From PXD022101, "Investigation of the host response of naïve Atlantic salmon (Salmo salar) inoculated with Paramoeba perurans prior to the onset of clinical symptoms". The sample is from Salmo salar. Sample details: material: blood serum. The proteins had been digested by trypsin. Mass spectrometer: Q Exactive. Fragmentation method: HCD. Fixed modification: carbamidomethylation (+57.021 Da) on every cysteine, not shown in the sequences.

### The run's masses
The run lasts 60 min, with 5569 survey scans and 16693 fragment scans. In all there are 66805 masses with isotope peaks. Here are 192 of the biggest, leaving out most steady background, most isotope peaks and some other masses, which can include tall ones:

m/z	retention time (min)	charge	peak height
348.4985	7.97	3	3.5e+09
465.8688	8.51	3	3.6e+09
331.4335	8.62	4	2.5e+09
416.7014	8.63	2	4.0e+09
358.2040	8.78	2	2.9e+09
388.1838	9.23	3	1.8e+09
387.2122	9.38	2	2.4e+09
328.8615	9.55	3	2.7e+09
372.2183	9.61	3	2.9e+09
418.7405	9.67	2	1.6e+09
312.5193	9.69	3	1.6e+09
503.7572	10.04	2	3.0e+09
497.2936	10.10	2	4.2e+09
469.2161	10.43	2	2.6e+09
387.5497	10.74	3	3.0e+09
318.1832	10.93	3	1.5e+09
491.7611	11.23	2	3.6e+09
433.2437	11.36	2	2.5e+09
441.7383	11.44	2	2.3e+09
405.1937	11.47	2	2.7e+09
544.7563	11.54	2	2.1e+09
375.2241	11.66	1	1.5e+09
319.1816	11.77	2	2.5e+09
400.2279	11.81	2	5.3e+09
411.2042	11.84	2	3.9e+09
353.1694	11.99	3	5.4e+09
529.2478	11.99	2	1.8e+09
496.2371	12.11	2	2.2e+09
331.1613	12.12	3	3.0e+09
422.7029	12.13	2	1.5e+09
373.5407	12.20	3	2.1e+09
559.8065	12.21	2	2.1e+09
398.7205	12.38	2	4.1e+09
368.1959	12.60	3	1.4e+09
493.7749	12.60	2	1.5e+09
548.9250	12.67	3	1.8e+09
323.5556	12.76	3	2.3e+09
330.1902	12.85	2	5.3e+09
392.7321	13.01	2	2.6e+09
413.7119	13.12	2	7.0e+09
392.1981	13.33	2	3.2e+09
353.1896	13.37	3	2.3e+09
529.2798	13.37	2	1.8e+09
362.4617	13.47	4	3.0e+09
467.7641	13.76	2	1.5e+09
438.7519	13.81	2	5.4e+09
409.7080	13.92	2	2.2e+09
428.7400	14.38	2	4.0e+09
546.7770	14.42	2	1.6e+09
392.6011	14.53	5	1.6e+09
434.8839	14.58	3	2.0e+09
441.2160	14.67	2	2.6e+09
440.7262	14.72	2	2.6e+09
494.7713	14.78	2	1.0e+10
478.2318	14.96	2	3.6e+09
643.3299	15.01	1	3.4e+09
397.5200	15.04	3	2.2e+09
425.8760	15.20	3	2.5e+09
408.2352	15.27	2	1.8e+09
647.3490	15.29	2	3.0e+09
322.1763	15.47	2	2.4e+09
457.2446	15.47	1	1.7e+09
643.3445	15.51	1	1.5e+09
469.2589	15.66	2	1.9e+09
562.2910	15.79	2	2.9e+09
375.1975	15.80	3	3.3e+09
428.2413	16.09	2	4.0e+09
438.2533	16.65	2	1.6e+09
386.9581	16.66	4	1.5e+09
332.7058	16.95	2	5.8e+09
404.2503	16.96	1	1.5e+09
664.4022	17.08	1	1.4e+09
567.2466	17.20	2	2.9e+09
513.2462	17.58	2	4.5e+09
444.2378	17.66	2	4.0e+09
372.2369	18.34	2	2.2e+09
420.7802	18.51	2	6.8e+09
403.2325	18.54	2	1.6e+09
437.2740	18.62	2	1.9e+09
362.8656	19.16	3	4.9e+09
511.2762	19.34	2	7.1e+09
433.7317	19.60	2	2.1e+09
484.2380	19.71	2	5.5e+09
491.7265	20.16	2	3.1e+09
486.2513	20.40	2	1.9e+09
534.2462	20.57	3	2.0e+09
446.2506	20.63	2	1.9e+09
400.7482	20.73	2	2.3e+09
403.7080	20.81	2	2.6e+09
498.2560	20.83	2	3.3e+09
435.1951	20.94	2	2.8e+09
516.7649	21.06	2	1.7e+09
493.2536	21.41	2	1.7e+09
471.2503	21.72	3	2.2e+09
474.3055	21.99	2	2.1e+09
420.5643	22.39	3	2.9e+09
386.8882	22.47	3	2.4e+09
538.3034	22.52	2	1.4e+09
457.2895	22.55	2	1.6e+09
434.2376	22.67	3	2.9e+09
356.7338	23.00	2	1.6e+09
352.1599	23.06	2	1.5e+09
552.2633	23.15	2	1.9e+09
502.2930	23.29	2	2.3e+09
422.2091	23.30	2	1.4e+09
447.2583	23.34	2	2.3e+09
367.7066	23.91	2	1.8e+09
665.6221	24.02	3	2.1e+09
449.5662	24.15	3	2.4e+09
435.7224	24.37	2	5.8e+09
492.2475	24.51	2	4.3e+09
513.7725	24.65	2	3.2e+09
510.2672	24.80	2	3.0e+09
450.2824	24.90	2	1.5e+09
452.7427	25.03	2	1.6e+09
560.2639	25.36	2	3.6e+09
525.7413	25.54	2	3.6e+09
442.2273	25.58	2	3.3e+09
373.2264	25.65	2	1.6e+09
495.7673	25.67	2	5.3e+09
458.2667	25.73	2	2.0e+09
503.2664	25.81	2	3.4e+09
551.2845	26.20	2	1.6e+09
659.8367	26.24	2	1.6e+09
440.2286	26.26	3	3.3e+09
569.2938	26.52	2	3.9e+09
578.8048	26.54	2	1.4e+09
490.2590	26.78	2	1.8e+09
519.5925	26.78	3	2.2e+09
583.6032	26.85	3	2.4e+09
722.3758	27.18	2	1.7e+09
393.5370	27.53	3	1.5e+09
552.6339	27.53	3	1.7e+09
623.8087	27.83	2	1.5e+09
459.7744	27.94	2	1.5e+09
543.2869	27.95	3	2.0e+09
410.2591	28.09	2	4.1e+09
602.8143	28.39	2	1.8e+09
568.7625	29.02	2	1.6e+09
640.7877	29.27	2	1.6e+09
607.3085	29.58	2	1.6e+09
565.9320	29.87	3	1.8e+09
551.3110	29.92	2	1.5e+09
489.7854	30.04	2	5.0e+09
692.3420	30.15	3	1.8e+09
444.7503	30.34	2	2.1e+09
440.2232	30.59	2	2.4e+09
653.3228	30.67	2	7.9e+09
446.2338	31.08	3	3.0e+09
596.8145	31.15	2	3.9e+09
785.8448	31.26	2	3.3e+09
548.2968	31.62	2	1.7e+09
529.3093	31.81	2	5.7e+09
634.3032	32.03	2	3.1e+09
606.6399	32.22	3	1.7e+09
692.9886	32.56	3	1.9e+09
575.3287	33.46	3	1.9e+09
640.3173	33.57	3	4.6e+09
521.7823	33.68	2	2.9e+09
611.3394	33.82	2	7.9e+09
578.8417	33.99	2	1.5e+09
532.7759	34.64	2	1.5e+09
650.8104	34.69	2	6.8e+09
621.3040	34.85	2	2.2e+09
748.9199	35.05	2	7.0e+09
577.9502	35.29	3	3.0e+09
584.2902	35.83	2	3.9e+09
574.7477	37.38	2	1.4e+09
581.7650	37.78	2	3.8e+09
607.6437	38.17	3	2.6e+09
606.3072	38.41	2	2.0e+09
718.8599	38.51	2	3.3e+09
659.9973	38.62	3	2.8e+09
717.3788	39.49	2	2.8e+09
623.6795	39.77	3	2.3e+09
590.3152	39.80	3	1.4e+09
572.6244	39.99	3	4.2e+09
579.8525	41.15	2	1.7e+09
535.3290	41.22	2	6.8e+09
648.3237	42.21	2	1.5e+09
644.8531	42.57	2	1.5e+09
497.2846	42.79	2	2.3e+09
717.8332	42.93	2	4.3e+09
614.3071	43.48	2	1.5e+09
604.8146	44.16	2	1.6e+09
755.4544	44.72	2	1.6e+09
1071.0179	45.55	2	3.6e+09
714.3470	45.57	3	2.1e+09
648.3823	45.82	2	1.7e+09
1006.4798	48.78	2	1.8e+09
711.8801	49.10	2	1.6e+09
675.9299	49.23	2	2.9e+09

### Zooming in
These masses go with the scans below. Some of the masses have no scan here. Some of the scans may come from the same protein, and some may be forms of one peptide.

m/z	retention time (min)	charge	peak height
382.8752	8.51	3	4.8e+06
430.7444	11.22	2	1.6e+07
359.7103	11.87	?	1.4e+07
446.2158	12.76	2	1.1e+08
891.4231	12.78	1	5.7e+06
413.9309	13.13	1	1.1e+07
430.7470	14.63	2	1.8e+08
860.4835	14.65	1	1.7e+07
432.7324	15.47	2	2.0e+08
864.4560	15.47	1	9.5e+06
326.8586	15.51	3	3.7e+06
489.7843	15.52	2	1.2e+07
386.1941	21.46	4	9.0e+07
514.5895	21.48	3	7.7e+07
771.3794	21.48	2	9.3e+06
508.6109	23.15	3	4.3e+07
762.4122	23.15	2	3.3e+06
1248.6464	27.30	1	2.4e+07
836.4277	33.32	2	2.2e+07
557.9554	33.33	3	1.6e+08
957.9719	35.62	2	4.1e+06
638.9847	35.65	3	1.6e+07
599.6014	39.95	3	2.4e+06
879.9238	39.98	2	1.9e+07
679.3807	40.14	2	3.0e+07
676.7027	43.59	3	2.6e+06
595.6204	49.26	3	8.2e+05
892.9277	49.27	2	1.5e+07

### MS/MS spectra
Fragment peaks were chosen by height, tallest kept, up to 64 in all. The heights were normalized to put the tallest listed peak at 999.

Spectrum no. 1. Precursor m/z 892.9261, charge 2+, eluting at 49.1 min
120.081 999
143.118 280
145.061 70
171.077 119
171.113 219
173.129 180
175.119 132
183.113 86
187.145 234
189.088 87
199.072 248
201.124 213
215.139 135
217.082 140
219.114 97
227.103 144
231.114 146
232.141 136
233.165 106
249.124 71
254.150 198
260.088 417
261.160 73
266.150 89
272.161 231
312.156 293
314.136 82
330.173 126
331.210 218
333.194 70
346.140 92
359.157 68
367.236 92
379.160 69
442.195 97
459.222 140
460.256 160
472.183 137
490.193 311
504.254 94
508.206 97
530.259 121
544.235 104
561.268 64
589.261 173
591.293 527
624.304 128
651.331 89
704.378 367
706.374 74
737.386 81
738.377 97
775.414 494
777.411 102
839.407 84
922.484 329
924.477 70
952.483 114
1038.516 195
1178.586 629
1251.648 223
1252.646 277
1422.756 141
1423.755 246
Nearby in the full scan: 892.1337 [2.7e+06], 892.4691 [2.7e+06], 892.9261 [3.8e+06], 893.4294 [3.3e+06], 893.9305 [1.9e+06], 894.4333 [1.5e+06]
Sequences that fit:
1) SGDFTVPEITSFGNWK 99%
From: LOW QUALITY PROTEIN: complement C3 (LOC106586139, A0A1S3PMF1)
Peaks accounted for:
120.081	Imm-F
145.061	b2
260.088	b3
333.194	y2
490.193	b5-H2O
504.254	y4
508.206	b5
589.261	b6-H2O
651.331	y5
839.407	y7
952.483	y8
1178.586	y10

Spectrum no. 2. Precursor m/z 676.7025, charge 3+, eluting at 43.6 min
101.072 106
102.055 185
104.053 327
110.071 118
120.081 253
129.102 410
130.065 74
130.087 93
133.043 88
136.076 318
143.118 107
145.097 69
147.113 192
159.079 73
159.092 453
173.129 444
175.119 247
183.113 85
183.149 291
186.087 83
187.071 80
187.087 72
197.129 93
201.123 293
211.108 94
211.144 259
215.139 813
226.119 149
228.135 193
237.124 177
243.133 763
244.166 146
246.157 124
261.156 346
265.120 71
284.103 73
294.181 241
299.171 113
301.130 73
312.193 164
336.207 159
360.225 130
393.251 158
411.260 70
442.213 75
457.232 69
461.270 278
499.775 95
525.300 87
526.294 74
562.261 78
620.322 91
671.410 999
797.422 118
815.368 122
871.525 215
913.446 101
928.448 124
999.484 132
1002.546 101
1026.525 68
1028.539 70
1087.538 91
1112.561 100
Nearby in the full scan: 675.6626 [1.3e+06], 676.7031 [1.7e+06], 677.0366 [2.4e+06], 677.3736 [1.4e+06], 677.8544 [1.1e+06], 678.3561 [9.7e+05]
Sequences that fit:
1) IEWNKGQGLMSLPLTVNK 99%
From: LOW QUALITY PROTEIN: complement C3 (LOC106586139, A0A1S3PMF1)
Peaks accounted for:
101.072	Imm-Q
102.055	Imm-E
104.053	Imm-M
129.102	y1-H2O
130.087	y1-NH3
147.113	y1
159.092	Imm-W
173.129	SL-CO internal
183.113	SL-H2O internal
183.149	LP-CO internal
186.087	GQ internal
201.123	SL internal
211.144	LP internal
215.139	a2
243.133	b2
261.156	y2
294.181	PLT-H2O internal
299.171	QGL internal
301.130	WN internal
312.193	PLT internal
336.207	y6++
360.225	y3
411.260	SLPL internal
457.232	b8++
461.270	y4
525.300	PLTVN internal
671.410	y6
871.525	y8
913.446	b8
1002.546	y9
1026.525	b9

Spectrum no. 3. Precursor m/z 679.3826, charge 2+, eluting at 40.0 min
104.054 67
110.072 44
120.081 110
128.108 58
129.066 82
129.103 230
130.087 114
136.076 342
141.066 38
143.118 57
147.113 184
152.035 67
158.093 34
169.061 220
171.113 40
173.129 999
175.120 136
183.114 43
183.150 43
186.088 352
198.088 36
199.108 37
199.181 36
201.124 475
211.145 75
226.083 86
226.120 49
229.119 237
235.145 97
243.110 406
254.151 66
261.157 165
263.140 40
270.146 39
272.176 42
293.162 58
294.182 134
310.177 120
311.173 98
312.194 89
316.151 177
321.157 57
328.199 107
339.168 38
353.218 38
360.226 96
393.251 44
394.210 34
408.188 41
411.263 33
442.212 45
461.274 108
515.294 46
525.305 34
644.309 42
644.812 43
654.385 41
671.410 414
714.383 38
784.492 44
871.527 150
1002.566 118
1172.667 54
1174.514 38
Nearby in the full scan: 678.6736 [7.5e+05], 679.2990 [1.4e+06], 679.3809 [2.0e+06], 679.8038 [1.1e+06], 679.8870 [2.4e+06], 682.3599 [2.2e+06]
Relative to scan 2, this peptide measures about 670.34 Da lighter. Shared peaks include that scan's y1, y2, y3, y4, y6, y8 and y9. Shifted by that mass: scan 2's b8 to 243.110 (b3 here).
Sequences that fit:
1) GQGLMSLPLTVNK 90%
From: LOW QUALITY PROTEIN: complement C3 (LOC106586139, A0A1S3PMF1)
Peaks accounted for:
104.054	Imm-M
129.103	y1-H2O
130.087	y1-NH3
147.113	y1
158.093	a2
169.061	b2-NH3
186.088	b2
226.083	b3-NH3
243.110	b3
261.157	y2
294.182	PLT-H2O internal
312.194	PLT internal
339.168	b4-NH3
360.226	y3
411.263	SLPL internal
461.274	y4
525.305	PLTVN internal
654.385	y6-NH3
671.410	y6
784.492	y7
871.527	y8
1002.566	y9
1172.667	y11

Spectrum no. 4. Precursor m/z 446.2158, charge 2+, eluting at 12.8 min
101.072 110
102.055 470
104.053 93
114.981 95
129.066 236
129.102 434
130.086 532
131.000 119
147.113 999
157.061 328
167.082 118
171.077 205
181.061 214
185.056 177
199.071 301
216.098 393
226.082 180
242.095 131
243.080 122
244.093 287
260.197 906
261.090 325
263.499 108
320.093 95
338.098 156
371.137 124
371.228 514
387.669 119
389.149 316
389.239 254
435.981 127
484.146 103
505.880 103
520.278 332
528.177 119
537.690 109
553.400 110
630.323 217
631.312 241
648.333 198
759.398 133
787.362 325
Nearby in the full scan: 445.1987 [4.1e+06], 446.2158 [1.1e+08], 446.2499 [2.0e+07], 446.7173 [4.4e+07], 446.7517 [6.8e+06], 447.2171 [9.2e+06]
Sequences that fit:
1) NEQMEIK 99%
From: LOW QUALITY PROTEIN: complement C3 (LOC106586139, A0A1S3PMF1)
Peaks accounted for:
101.072	Imm-Q
102.055	Imm-E
104.053	Imm-M
129.102	y1-H2O
130.086	y1-NH3
147.113	y1
216.098	a2
226.082	b2-H2O
243.080	ME-H2O internal
244.093	b2
260.197	y2
261.090	ME internal
371.137	EQM-H2O internal
371.228	y3-H2O
389.149	EQM internal
389.239	y3
520.278	y4
630.323	y5-H2O
631.312	y5-NH3
648.333	y5

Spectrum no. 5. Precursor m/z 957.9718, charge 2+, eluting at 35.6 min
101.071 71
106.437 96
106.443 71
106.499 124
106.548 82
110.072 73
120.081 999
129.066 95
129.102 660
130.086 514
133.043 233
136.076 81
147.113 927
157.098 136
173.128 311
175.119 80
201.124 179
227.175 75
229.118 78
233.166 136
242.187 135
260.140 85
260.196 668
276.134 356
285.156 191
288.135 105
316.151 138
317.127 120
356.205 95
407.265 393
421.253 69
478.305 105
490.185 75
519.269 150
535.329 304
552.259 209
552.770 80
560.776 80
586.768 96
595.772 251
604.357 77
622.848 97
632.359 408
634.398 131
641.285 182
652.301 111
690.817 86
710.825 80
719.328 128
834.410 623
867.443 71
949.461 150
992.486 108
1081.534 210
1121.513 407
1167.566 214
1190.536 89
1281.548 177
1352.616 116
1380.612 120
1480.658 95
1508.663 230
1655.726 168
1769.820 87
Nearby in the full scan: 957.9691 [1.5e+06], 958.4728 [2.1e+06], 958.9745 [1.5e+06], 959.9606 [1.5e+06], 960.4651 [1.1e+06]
Sequences that fit:
1) RAQYISDGTECVGAFLK 99%
From: LOW QUALITY PROTEIN: complement C3 (LOC106586139, A0A1S3PMF1)
Peaks accounted for:
101.071	Imm-Q
120.081	Imm-F
129.066	GA internal
129.102	y1-H2O
130.086	y1-NH3
133.043	Imm-C(cam)
136.076	Imm-Y
147.113	y1
157.098	VG internal
173.128	IS-CO internal
201.124	IS internal
242.187	y2-H2O
260.196	y2
276.134	GAF internal
316.151	ISD internal
317.127	CVG internal
356.205	b3
407.265	y3
478.305	y4
519.269	b4
535.329	y5
552.259	b10-H2O++
604.357	a5
632.359	b5
634.398	y6
641.285	b11++
690.817	b12++
710.825	b13-NH3++
719.328	b13++
834.410	b7
949.461	prec-NH3++
992.486	b9
1081.534	y10
1121.513	b10
1281.548	b11
1380.612	b12
1508.663	b14
1655.726	b15

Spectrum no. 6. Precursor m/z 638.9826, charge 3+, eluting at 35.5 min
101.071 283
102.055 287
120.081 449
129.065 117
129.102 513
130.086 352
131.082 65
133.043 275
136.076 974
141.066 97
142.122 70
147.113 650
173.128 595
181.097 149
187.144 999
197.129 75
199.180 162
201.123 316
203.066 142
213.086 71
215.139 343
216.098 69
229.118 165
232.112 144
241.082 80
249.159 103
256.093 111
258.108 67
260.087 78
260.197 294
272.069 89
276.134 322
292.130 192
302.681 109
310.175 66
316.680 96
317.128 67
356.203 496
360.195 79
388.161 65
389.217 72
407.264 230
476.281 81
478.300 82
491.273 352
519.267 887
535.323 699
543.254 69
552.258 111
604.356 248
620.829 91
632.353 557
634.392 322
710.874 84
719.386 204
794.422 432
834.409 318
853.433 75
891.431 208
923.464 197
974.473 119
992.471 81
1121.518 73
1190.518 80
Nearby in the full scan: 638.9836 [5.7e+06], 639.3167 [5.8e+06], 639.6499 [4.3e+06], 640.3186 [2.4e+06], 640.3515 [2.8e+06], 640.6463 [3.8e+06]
Same neutral mass as scan 5, in a different charge state and at about the same time. The peaks in common include scan 5's b9, b10, y1, y2, y3, y4, y5 and y6.
Sequences that fit:
1) RAQYISDGTECVGAFLK 99%
From: LOW QUALITY PROTEIN: complement C3 (LOC106586139, A0A1S3PMF1)
Peaks accounted for:
101.071	Imm-Q
102.055	Imm-E
120.081	Imm-F
129.065	GA internal
129.102	y1-H2O
130.086	y1-NH3
133.043	Imm-C(cam)
136.076	Imm-Y
147.113	y1
173.128	IS-CO internal
201.123	IS internal
203.066	SD internal
260.087	SDG internal
260.197	y2
276.134	GAF internal
292.130	QY internal
316.680	b5++
317.128	CVG internal
356.203	b3
360.195	b6++
389.217	GAFL internal
407.264	y3
478.300	y4
491.273	a4
519.267	b4
535.323	y5
552.258	b10-H2O++
604.356	a5
632.353	b5
634.392	y6
719.386	b6
794.422	y7
834.409	b7
891.431	b8
923.464	y8
974.473	b9-H2O
992.471	b9
1121.518	b10

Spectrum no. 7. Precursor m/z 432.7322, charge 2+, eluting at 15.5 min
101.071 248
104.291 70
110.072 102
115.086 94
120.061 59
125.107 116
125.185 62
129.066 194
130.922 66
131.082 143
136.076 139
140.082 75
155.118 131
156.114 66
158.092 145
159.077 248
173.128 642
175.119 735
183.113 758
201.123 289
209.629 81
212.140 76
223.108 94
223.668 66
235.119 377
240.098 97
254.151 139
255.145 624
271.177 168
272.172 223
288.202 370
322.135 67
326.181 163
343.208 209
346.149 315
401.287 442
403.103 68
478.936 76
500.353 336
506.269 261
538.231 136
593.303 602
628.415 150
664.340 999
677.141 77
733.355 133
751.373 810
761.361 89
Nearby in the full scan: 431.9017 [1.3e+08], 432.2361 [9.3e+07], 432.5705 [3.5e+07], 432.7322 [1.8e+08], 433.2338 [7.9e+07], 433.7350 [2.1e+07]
Sequences that fit:
1) LSASYAPR 99%
From: LOW QUALITY PROTEIN: complement C3 (LOC106586139, A0A1S3PMF1)
Peaks accounted for:
131.082	SA-CO internal
136.076	Imm-Y
158.092	y1-NH3
159.077	SA internal
173.128	a2
175.119	y1
183.113	b2-H2O
201.123	b2
254.151	b3-H2O
255.145	y2-NH3
272.172	y2
326.181	y3-NH3
343.208	y3
506.269	y4
593.303	b6
664.340	y6
733.355	y7-H2O
751.373	y7

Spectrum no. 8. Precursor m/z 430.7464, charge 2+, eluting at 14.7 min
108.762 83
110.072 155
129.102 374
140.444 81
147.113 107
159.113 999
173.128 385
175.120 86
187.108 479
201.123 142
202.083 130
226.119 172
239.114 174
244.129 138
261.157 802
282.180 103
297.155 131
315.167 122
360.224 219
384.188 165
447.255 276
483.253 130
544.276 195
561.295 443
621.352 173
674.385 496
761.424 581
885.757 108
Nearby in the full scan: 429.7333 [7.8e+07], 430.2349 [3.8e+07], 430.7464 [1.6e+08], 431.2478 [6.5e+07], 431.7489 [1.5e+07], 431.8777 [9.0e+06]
Sequences that fit:
1) VSLNSVNK 99%
From: LOW QUALITY PROTEIN: complement C3 (LOC106586139, A0A1S3PMF1)
Peaks accounted for:
129.102	y1-H2O
147.113	y1
159.113	a2
173.128	SL-CO internal
187.108	b2
201.123	SL internal
202.083	NS internal
244.129	y2-NH3
261.157	y2
282.180	b3-H2O
297.155	SLN-H2O internal
315.167	SLN internal
360.224	y3
447.255	y4
483.253	b5-H2O
544.276	y5-NH3
561.295	y5
674.385	y6
761.424	y7

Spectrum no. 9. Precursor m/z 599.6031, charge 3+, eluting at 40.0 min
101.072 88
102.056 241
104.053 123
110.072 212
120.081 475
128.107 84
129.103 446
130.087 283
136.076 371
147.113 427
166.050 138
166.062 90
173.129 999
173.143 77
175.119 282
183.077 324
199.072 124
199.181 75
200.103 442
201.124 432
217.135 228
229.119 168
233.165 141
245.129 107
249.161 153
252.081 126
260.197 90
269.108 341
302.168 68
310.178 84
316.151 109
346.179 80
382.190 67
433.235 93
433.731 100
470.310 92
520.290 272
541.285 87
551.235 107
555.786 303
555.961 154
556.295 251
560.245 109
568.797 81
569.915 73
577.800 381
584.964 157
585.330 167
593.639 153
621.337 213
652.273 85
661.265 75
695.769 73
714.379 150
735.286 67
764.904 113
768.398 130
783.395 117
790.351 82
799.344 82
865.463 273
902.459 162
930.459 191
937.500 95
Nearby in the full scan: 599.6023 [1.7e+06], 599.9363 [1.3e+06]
Sequences that fit:
1) AQYISDGTECVGAFLK plus a calcium ion in place of two protons (+37.947 Da), site not determined 40%
2) something else 60%
From: LOW QUALITY PROTEIN: complement C3 (LOC106586139, A0A1S3PMF1), if the peptide is right
Peaks accounted for:
101.072	Imm-Q
120.081	Imm-F
129.103	y1-H2O
130.087	y1-NH3
136.076	Imm-Y
147.113	y1
183.077	b2-NH3
200.103	b2
260.197	y2
316.151	ISD internal
551.235	y10-H2O++
560.245	y10++
652.273	y12-H2O++
790.351	y14-H2O++
799.344	y14++

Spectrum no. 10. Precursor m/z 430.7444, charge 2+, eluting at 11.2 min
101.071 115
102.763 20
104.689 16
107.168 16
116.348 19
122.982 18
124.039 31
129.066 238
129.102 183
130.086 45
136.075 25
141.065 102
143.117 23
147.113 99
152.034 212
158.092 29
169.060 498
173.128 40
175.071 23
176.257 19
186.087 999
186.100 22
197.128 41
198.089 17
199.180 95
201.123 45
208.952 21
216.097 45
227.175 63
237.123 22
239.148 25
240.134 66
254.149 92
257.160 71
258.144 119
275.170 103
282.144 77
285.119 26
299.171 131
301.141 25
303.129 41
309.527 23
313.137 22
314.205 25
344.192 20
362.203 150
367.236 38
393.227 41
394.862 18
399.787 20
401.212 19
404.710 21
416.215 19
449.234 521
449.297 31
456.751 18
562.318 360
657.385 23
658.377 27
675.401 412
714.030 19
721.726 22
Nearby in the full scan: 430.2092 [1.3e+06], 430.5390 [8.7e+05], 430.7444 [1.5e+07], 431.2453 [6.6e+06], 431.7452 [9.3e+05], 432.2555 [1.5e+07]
Sequences that fit:
1) GQLISSQK 99%
From: LOW QUALITY PROTEIN: complement C3 (LOC106586139, A0A1S3PMF1)
Peaks accounted for:
101.071	Imm-Q
129.102	y1-H2O
130.086	y1-NH3
147.113	y1
158.092	a2
169.060	b2-NH3
173.128	IS-CO internal
175.071	SS internal
186.087	b2
198.089	SQ-H2O internal
199.180	LI-CO internal
201.123	IS internal
216.097	SQ internal
227.175	LI internal
257.160	y2-H2O
258.144	y2-NH3
275.170	y2
282.144	b3-NH3
285.119	SSQ-H2O internal
299.171	b3
303.129	SSQ internal
314.205	LIS internal
344.192	y3-H2O
362.203	y3
393.227	y7-H2O++
416.215	ISSQ internal
449.234	y4
562.318	y5
657.385	y6-H2O
658.377	y6-NH3
675.401	y6

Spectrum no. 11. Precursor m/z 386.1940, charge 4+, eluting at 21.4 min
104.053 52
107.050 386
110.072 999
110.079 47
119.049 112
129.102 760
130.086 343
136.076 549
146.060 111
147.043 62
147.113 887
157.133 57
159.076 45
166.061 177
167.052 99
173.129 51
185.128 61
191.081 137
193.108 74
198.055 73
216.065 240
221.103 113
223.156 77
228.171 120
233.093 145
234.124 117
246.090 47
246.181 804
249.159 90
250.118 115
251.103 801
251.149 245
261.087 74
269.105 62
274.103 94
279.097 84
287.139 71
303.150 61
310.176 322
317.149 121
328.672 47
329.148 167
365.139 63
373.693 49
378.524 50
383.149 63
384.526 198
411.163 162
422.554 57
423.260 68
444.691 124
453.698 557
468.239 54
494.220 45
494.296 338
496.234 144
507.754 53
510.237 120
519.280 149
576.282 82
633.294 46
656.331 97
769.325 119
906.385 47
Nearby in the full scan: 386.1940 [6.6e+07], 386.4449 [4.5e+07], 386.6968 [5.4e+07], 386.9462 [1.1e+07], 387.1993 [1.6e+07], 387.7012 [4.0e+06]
Sequences that fit:
1) NYIHMNIHSADVK 99%
From: LOW QUALITY PROTEIN: complement C3 (LOC106586139, A0A1S3PMF1)
Peaks accounted for:
104.053	Imm-M
110.072	Imm-H
129.102	y1-H2O
130.086	y1-NH3
136.076	Imm-Y
147.113	y1
228.171	y2-H2O
246.181	y2
250.118	a2
261.087	b2-NH3
274.103	SAD internal
328.672	y6++
383.149	HMN internal
384.526	y10+++
411.163	HSAD internal
496.234	IHMN internal
507.754	y9++
519.280	y5
576.282	y10++
656.331	y6

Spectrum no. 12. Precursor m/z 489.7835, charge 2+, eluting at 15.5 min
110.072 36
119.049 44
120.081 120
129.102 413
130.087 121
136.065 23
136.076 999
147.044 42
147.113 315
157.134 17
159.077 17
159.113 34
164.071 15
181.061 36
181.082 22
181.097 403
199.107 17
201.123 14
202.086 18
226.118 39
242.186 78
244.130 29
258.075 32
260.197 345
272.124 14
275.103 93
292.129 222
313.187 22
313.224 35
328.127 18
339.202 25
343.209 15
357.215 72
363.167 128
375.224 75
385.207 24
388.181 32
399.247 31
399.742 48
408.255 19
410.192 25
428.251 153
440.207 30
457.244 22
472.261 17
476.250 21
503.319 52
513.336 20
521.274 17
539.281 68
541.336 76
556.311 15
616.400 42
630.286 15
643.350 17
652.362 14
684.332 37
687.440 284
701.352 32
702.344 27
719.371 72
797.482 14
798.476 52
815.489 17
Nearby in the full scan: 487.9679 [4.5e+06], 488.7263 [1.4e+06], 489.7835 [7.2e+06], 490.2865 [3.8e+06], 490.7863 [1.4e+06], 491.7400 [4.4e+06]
Sequences that fit:
1) YQALKDIK 99%
From: LOW QUALITY PROTEIN: complement C3 (LOC106586139, A0A1S3PMF1)
Peaks accounted for:
129.102	y1-H2O
130.087	y1-NH3
136.076	Imm-Y
147.113	y1
242.186	y2-H2O
244.130	KD internal
260.197	y2
275.103	b2-NH3
292.129	b2
313.187	QAL internal
313.224	ALK internal
357.215	y3-H2O
363.167	b3
375.224	y3
399.247	y7-H2O++
399.742	y7-NH3++
408.255	y7++
428.251	ALKD internal
476.250	b4
503.319	y4
616.400	y5
687.440	y6
702.344	b6-NH3
719.371	b6
797.482	y7-H2O
798.476	y7-NH3

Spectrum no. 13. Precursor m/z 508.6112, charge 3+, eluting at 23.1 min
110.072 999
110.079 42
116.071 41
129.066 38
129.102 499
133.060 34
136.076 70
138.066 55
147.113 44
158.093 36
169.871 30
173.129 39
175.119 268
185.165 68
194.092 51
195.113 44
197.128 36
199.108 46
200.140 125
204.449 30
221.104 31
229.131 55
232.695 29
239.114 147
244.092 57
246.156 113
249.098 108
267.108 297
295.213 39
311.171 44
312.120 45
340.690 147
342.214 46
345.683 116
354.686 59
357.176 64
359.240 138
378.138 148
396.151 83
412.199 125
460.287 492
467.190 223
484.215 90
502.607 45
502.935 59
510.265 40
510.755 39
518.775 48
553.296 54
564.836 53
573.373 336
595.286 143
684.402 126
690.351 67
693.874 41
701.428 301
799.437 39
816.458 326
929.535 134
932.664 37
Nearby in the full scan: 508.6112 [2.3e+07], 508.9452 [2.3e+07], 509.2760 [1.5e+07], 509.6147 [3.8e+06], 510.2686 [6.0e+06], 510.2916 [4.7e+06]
Sequences that fit:
1) HEEAKIDQLTLAR 99%
From: LOW QUALITY PROTEIN: complement C3 (LOC106586139, A0A1S3PMF1)
Peaks accounted for:
110.072	Imm-H
158.093	y1-NH3
175.119	y1
200.140	AK internal
229.131	y2-NH3
239.114	a2
244.092	DQ internal
246.156	y2
249.098	b2-H2O
267.108	b2
342.214	y3-NH3
345.683	b6-H2O++
354.686	b6++
357.176	IDQ internal
359.240	y3
378.138	b3-H2O
396.151	b3
412.199	b7++
460.287	y4
467.190	b4
502.607	prec-H2O+++
502.935	prec-NH3+++
564.836	y10++
573.373	y5
595.286	b5
684.402	y6-NH3
690.351	b6-H2O
693.874	y12++
701.428	y6
799.437	y7-NH3
816.458	y7
929.535	y8

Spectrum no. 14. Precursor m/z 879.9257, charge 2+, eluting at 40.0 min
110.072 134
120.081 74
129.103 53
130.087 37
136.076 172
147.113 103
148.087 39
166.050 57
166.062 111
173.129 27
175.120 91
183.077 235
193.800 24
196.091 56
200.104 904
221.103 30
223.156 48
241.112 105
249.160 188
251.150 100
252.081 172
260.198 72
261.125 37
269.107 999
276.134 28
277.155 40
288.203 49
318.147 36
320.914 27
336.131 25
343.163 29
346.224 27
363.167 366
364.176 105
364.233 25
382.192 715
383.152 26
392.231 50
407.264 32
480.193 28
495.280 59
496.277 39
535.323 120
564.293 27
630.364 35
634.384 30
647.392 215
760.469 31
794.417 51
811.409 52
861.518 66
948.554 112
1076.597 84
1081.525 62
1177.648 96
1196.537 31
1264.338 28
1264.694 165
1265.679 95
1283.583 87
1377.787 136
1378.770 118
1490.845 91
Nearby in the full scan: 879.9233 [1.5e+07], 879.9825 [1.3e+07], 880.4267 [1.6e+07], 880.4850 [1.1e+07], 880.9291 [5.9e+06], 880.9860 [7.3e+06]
Compared with scan 6, this peptide measures about 156.09 Da lighter. The peaks in common include scan 6's y1, y2, y3, y5, y6 and y7.
Sequences that fit:
1) AQYISDGTECVGAFLK 99%
From: LOW QUALITY PROTEIN: complement C3 (LOC106586139, A0A1S3PMF1)
Peaks accounted for:
120.081	Imm-F
129.103	y1-H2O
130.087	y1-NH3
136.076	Imm-Y
147.113	y1
183.077	b2-NH3
200.104	b2
260.198	y2
276.134	GAF internal
363.167	b3
407.264	y3
535.323	y5
634.384	y6
794.417	y7
1081.525	y10
1283.583	y12
Probable second peptide in the scan: MHLLSTQSTIPYVLR [z=2] - y1 175.120, b2 269.107, y2 288.203, b3 382.192, y6 760.469, b7 811.409, y7 861.518, y8 948.554, y10 1177.648, y11 1264.694, y13 1490.845

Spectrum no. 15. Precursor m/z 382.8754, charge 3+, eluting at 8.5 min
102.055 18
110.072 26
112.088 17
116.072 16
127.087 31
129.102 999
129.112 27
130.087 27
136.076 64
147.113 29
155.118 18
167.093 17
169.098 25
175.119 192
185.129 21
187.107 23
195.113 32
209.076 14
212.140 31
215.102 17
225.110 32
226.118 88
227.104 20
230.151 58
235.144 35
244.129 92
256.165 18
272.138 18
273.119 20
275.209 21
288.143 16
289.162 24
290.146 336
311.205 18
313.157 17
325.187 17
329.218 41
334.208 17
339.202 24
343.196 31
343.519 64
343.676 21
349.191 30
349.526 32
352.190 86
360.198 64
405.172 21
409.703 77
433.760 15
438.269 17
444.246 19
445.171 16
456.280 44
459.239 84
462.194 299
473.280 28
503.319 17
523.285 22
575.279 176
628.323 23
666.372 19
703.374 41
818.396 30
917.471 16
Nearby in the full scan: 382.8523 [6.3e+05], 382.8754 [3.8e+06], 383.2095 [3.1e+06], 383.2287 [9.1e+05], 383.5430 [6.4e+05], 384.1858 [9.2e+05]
Sequences that fit:
1) TKVDKLGDDR 99%
From: LOW QUALITY PROTEIN: complement C3 (LOC106586139, A0A1S3PMF1)
Peaks accounted for:
112.088	Imm-R-NH3
129.112	Imm-R
175.119	y1
187.107	VD-CO internal
212.140	b2-H2O
215.102	VD internal
230.151	b2
244.129	DK internal
272.138	y2-H2O
273.119	y2-NH3
288.143	y5++
290.146	y2
311.205	b3-H2O
329.218	b3
334.208	b6-H2O++
343.196	KVD internal
343.676	y6-NH3++
349.191	y9+++
349.526	y9+++ isotope
352.190	y6++
405.172	y3
409.703	y7++
444.246	b4
445.171	y4-NH3
456.280	VDKL internal
459.239	y8++
462.194	y4
523.285	y9++
575.279	y5
703.374	y6
818.396	y7
917.471	y8

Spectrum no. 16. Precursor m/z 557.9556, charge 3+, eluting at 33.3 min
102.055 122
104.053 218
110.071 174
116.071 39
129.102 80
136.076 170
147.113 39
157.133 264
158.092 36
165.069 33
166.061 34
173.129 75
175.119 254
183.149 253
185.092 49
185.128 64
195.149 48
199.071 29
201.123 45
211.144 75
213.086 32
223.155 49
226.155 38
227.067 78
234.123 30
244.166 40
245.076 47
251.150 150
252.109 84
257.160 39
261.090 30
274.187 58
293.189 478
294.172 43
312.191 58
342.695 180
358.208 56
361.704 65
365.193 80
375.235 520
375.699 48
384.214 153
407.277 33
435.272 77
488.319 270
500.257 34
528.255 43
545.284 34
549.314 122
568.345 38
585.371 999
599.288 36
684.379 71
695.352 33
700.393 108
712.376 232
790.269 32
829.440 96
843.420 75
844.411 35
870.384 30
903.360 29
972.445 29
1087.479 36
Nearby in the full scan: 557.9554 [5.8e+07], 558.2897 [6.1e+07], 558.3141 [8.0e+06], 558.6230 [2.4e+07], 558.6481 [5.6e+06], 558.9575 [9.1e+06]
Sequences that fit:
1) AILHNYMEDPITVR 99%
From: LOW QUALITY PROTEIN: complement C3 (LOC106586139, A0A1S3PMF1)
Peaks accounted for:
102.055	Imm-E
104.053	Imm-M
110.071	Imm-H
136.076	Imm-Y
157.133	a2
158.092	y1-NH3
173.129	TV-CO internal
175.119	y1
183.149	PI-CO internal
185.092	DP-CO internal
185.128	b2
201.123	TV internal
211.144	PI internal
213.086	DP internal
223.155	LH-CO internal
227.067	ED-H2O internal
245.076	ED internal
251.150	LH internal
252.109	HN internal
257.160	y2-NH3
261.090	ME internal
274.187	y2
293.189	y5++
312.191	PIT internal
358.208	y3-NH3
365.193	LHN internal
375.235	y3
407.277	a4
435.272	b4
488.319	y4
528.255	LHNY internal
549.314	b5
568.345	y5-NH3
585.371	y5
684.379	a6
695.352	b6-NH3
700.393	y6
712.376	b6
829.440	y7
843.420	b7
1087.479	b9

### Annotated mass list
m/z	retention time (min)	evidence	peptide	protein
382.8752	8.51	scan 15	TKVDKLGDDR	LOW QUALITY PROTEIN: complement C3 (A0A1S3PMF1)
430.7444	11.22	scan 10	GQLISSQK	LOW QUALITY PROTEIN: complement C3 (A0A1S3PMF1)
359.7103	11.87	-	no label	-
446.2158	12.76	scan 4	NEQMEIK	LOW QUALITY PROTEIN: complement C3 (A0A1S3PMF1)
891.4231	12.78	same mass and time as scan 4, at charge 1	NEQMEIK	LOW QUALITY PROTEIN: complement C3 (A0A1S3PMF1)
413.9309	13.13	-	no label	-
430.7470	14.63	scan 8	VSLNSVNK	LOW QUALITY PROTEIN: complement C3 (A0A1S3PMF1)
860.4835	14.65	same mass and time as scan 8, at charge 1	VSLNSVNK	LOW QUALITY PROTEIN: complement C3 (A0A1S3PMF1)
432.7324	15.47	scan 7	LSASYAPR	LOW QUALITY PROTEIN: complement C3 (A0A1S3PMF1)
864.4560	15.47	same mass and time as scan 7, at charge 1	LSASYAPR	LOW QUALITY PROTEIN: complement C3 (A0A1S3PMF1)
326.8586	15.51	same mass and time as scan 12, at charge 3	YQALKDIK	LOW QUALITY PROTEIN: complement C3 (A0A1S3PMF1)
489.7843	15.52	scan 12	YQALKDIK	LOW QUALITY PROTEIN: complement C3 (A0A1S3PMF1)
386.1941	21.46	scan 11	NYIHMNIHSADVK	LOW QUALITY PROTEIN: complement C3 (A0A1S3PMF1)
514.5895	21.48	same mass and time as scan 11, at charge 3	NYIHMNIHSADVK	LOW QUALITY PROTEIN: complement C3 (A0A1S3PMF1)
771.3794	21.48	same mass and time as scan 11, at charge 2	NYIHMNIHSADVK	LOW QUALITY PROTEIN: complement C3 (A0A1S3PMF1)
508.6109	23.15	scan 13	HEEAKIDQLTLAR	LOW QUALITY PROTEIN: complement C3 (A0A1S3PMF1)
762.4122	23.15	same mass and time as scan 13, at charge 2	HEEAKIDQLTLAR	LOW QUALITY PROTEIN: complement C3 (A0A1S3PMF1)
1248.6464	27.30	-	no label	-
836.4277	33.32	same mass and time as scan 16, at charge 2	AILHNYMEDPITVR	LOW QUALITY PROTEIN: complement C3 (A0A1S3PMF1)
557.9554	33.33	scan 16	AILHNYMEDPITVR	LOW QUALITY PROTEIN: complement C3 (A0A1S3PMF1)
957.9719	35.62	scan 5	RAQYISDGTECVGAFLK	LOW QUALITY PROTEIN: complement C3 (A0A1S3PMF1)
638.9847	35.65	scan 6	RAQYISDGTECVGAFLK	LOW QUALITY PROTEIN: complement C3 (A0A1S3PMF1)
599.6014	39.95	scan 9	AQYISDGTECVGAFLK and a calcium ion in place of two protons (+37.947 Da), position not fixed by the fragments (only a guess)	LOW QUALITY PROTEIN: complement C3 (A0A1S3PMF1), if the peptide is right
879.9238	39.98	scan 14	AQYISDGTECVGAFLK	LOW QUALITY PROTEIN: complement C3 (A0A1S3PMF1)
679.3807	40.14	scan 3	GQGLMSLPLTVNK	LOW QUALITY PROTEIN: complement C3 (A0A1S3PMF1)
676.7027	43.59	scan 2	IEWNKGQGLMSLPLTVNK	LOW QUALITY PROTEIN: complement C3 (A0A1S3PMF1)
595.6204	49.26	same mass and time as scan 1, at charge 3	SGDFTVPEITSFGNWK	LOW QUALITY PROTEIN: complement C3 (A0A1S3PMF1)
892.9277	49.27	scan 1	SGDFTVPEITSFGNWK	LOW QUALITY PROTEIN: complement C3 (A0A1S3PMF1)

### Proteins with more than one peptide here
- Scans 1, 2, 3, 4, 5, 6, 7, 8, 10, 11, 12, 13, 14, 15 and 16: 14 peptides of LOW QUALITY PROTEIN: complement C3 (LOC106586139, A0A1S3PMF1). These scans cover residues 74-89, 189-204, 423-432, 451-463, 495-520, 563-570, 699-715, 724-736 and 831-851 of its 1649 residues. Scan 9 may belong here too.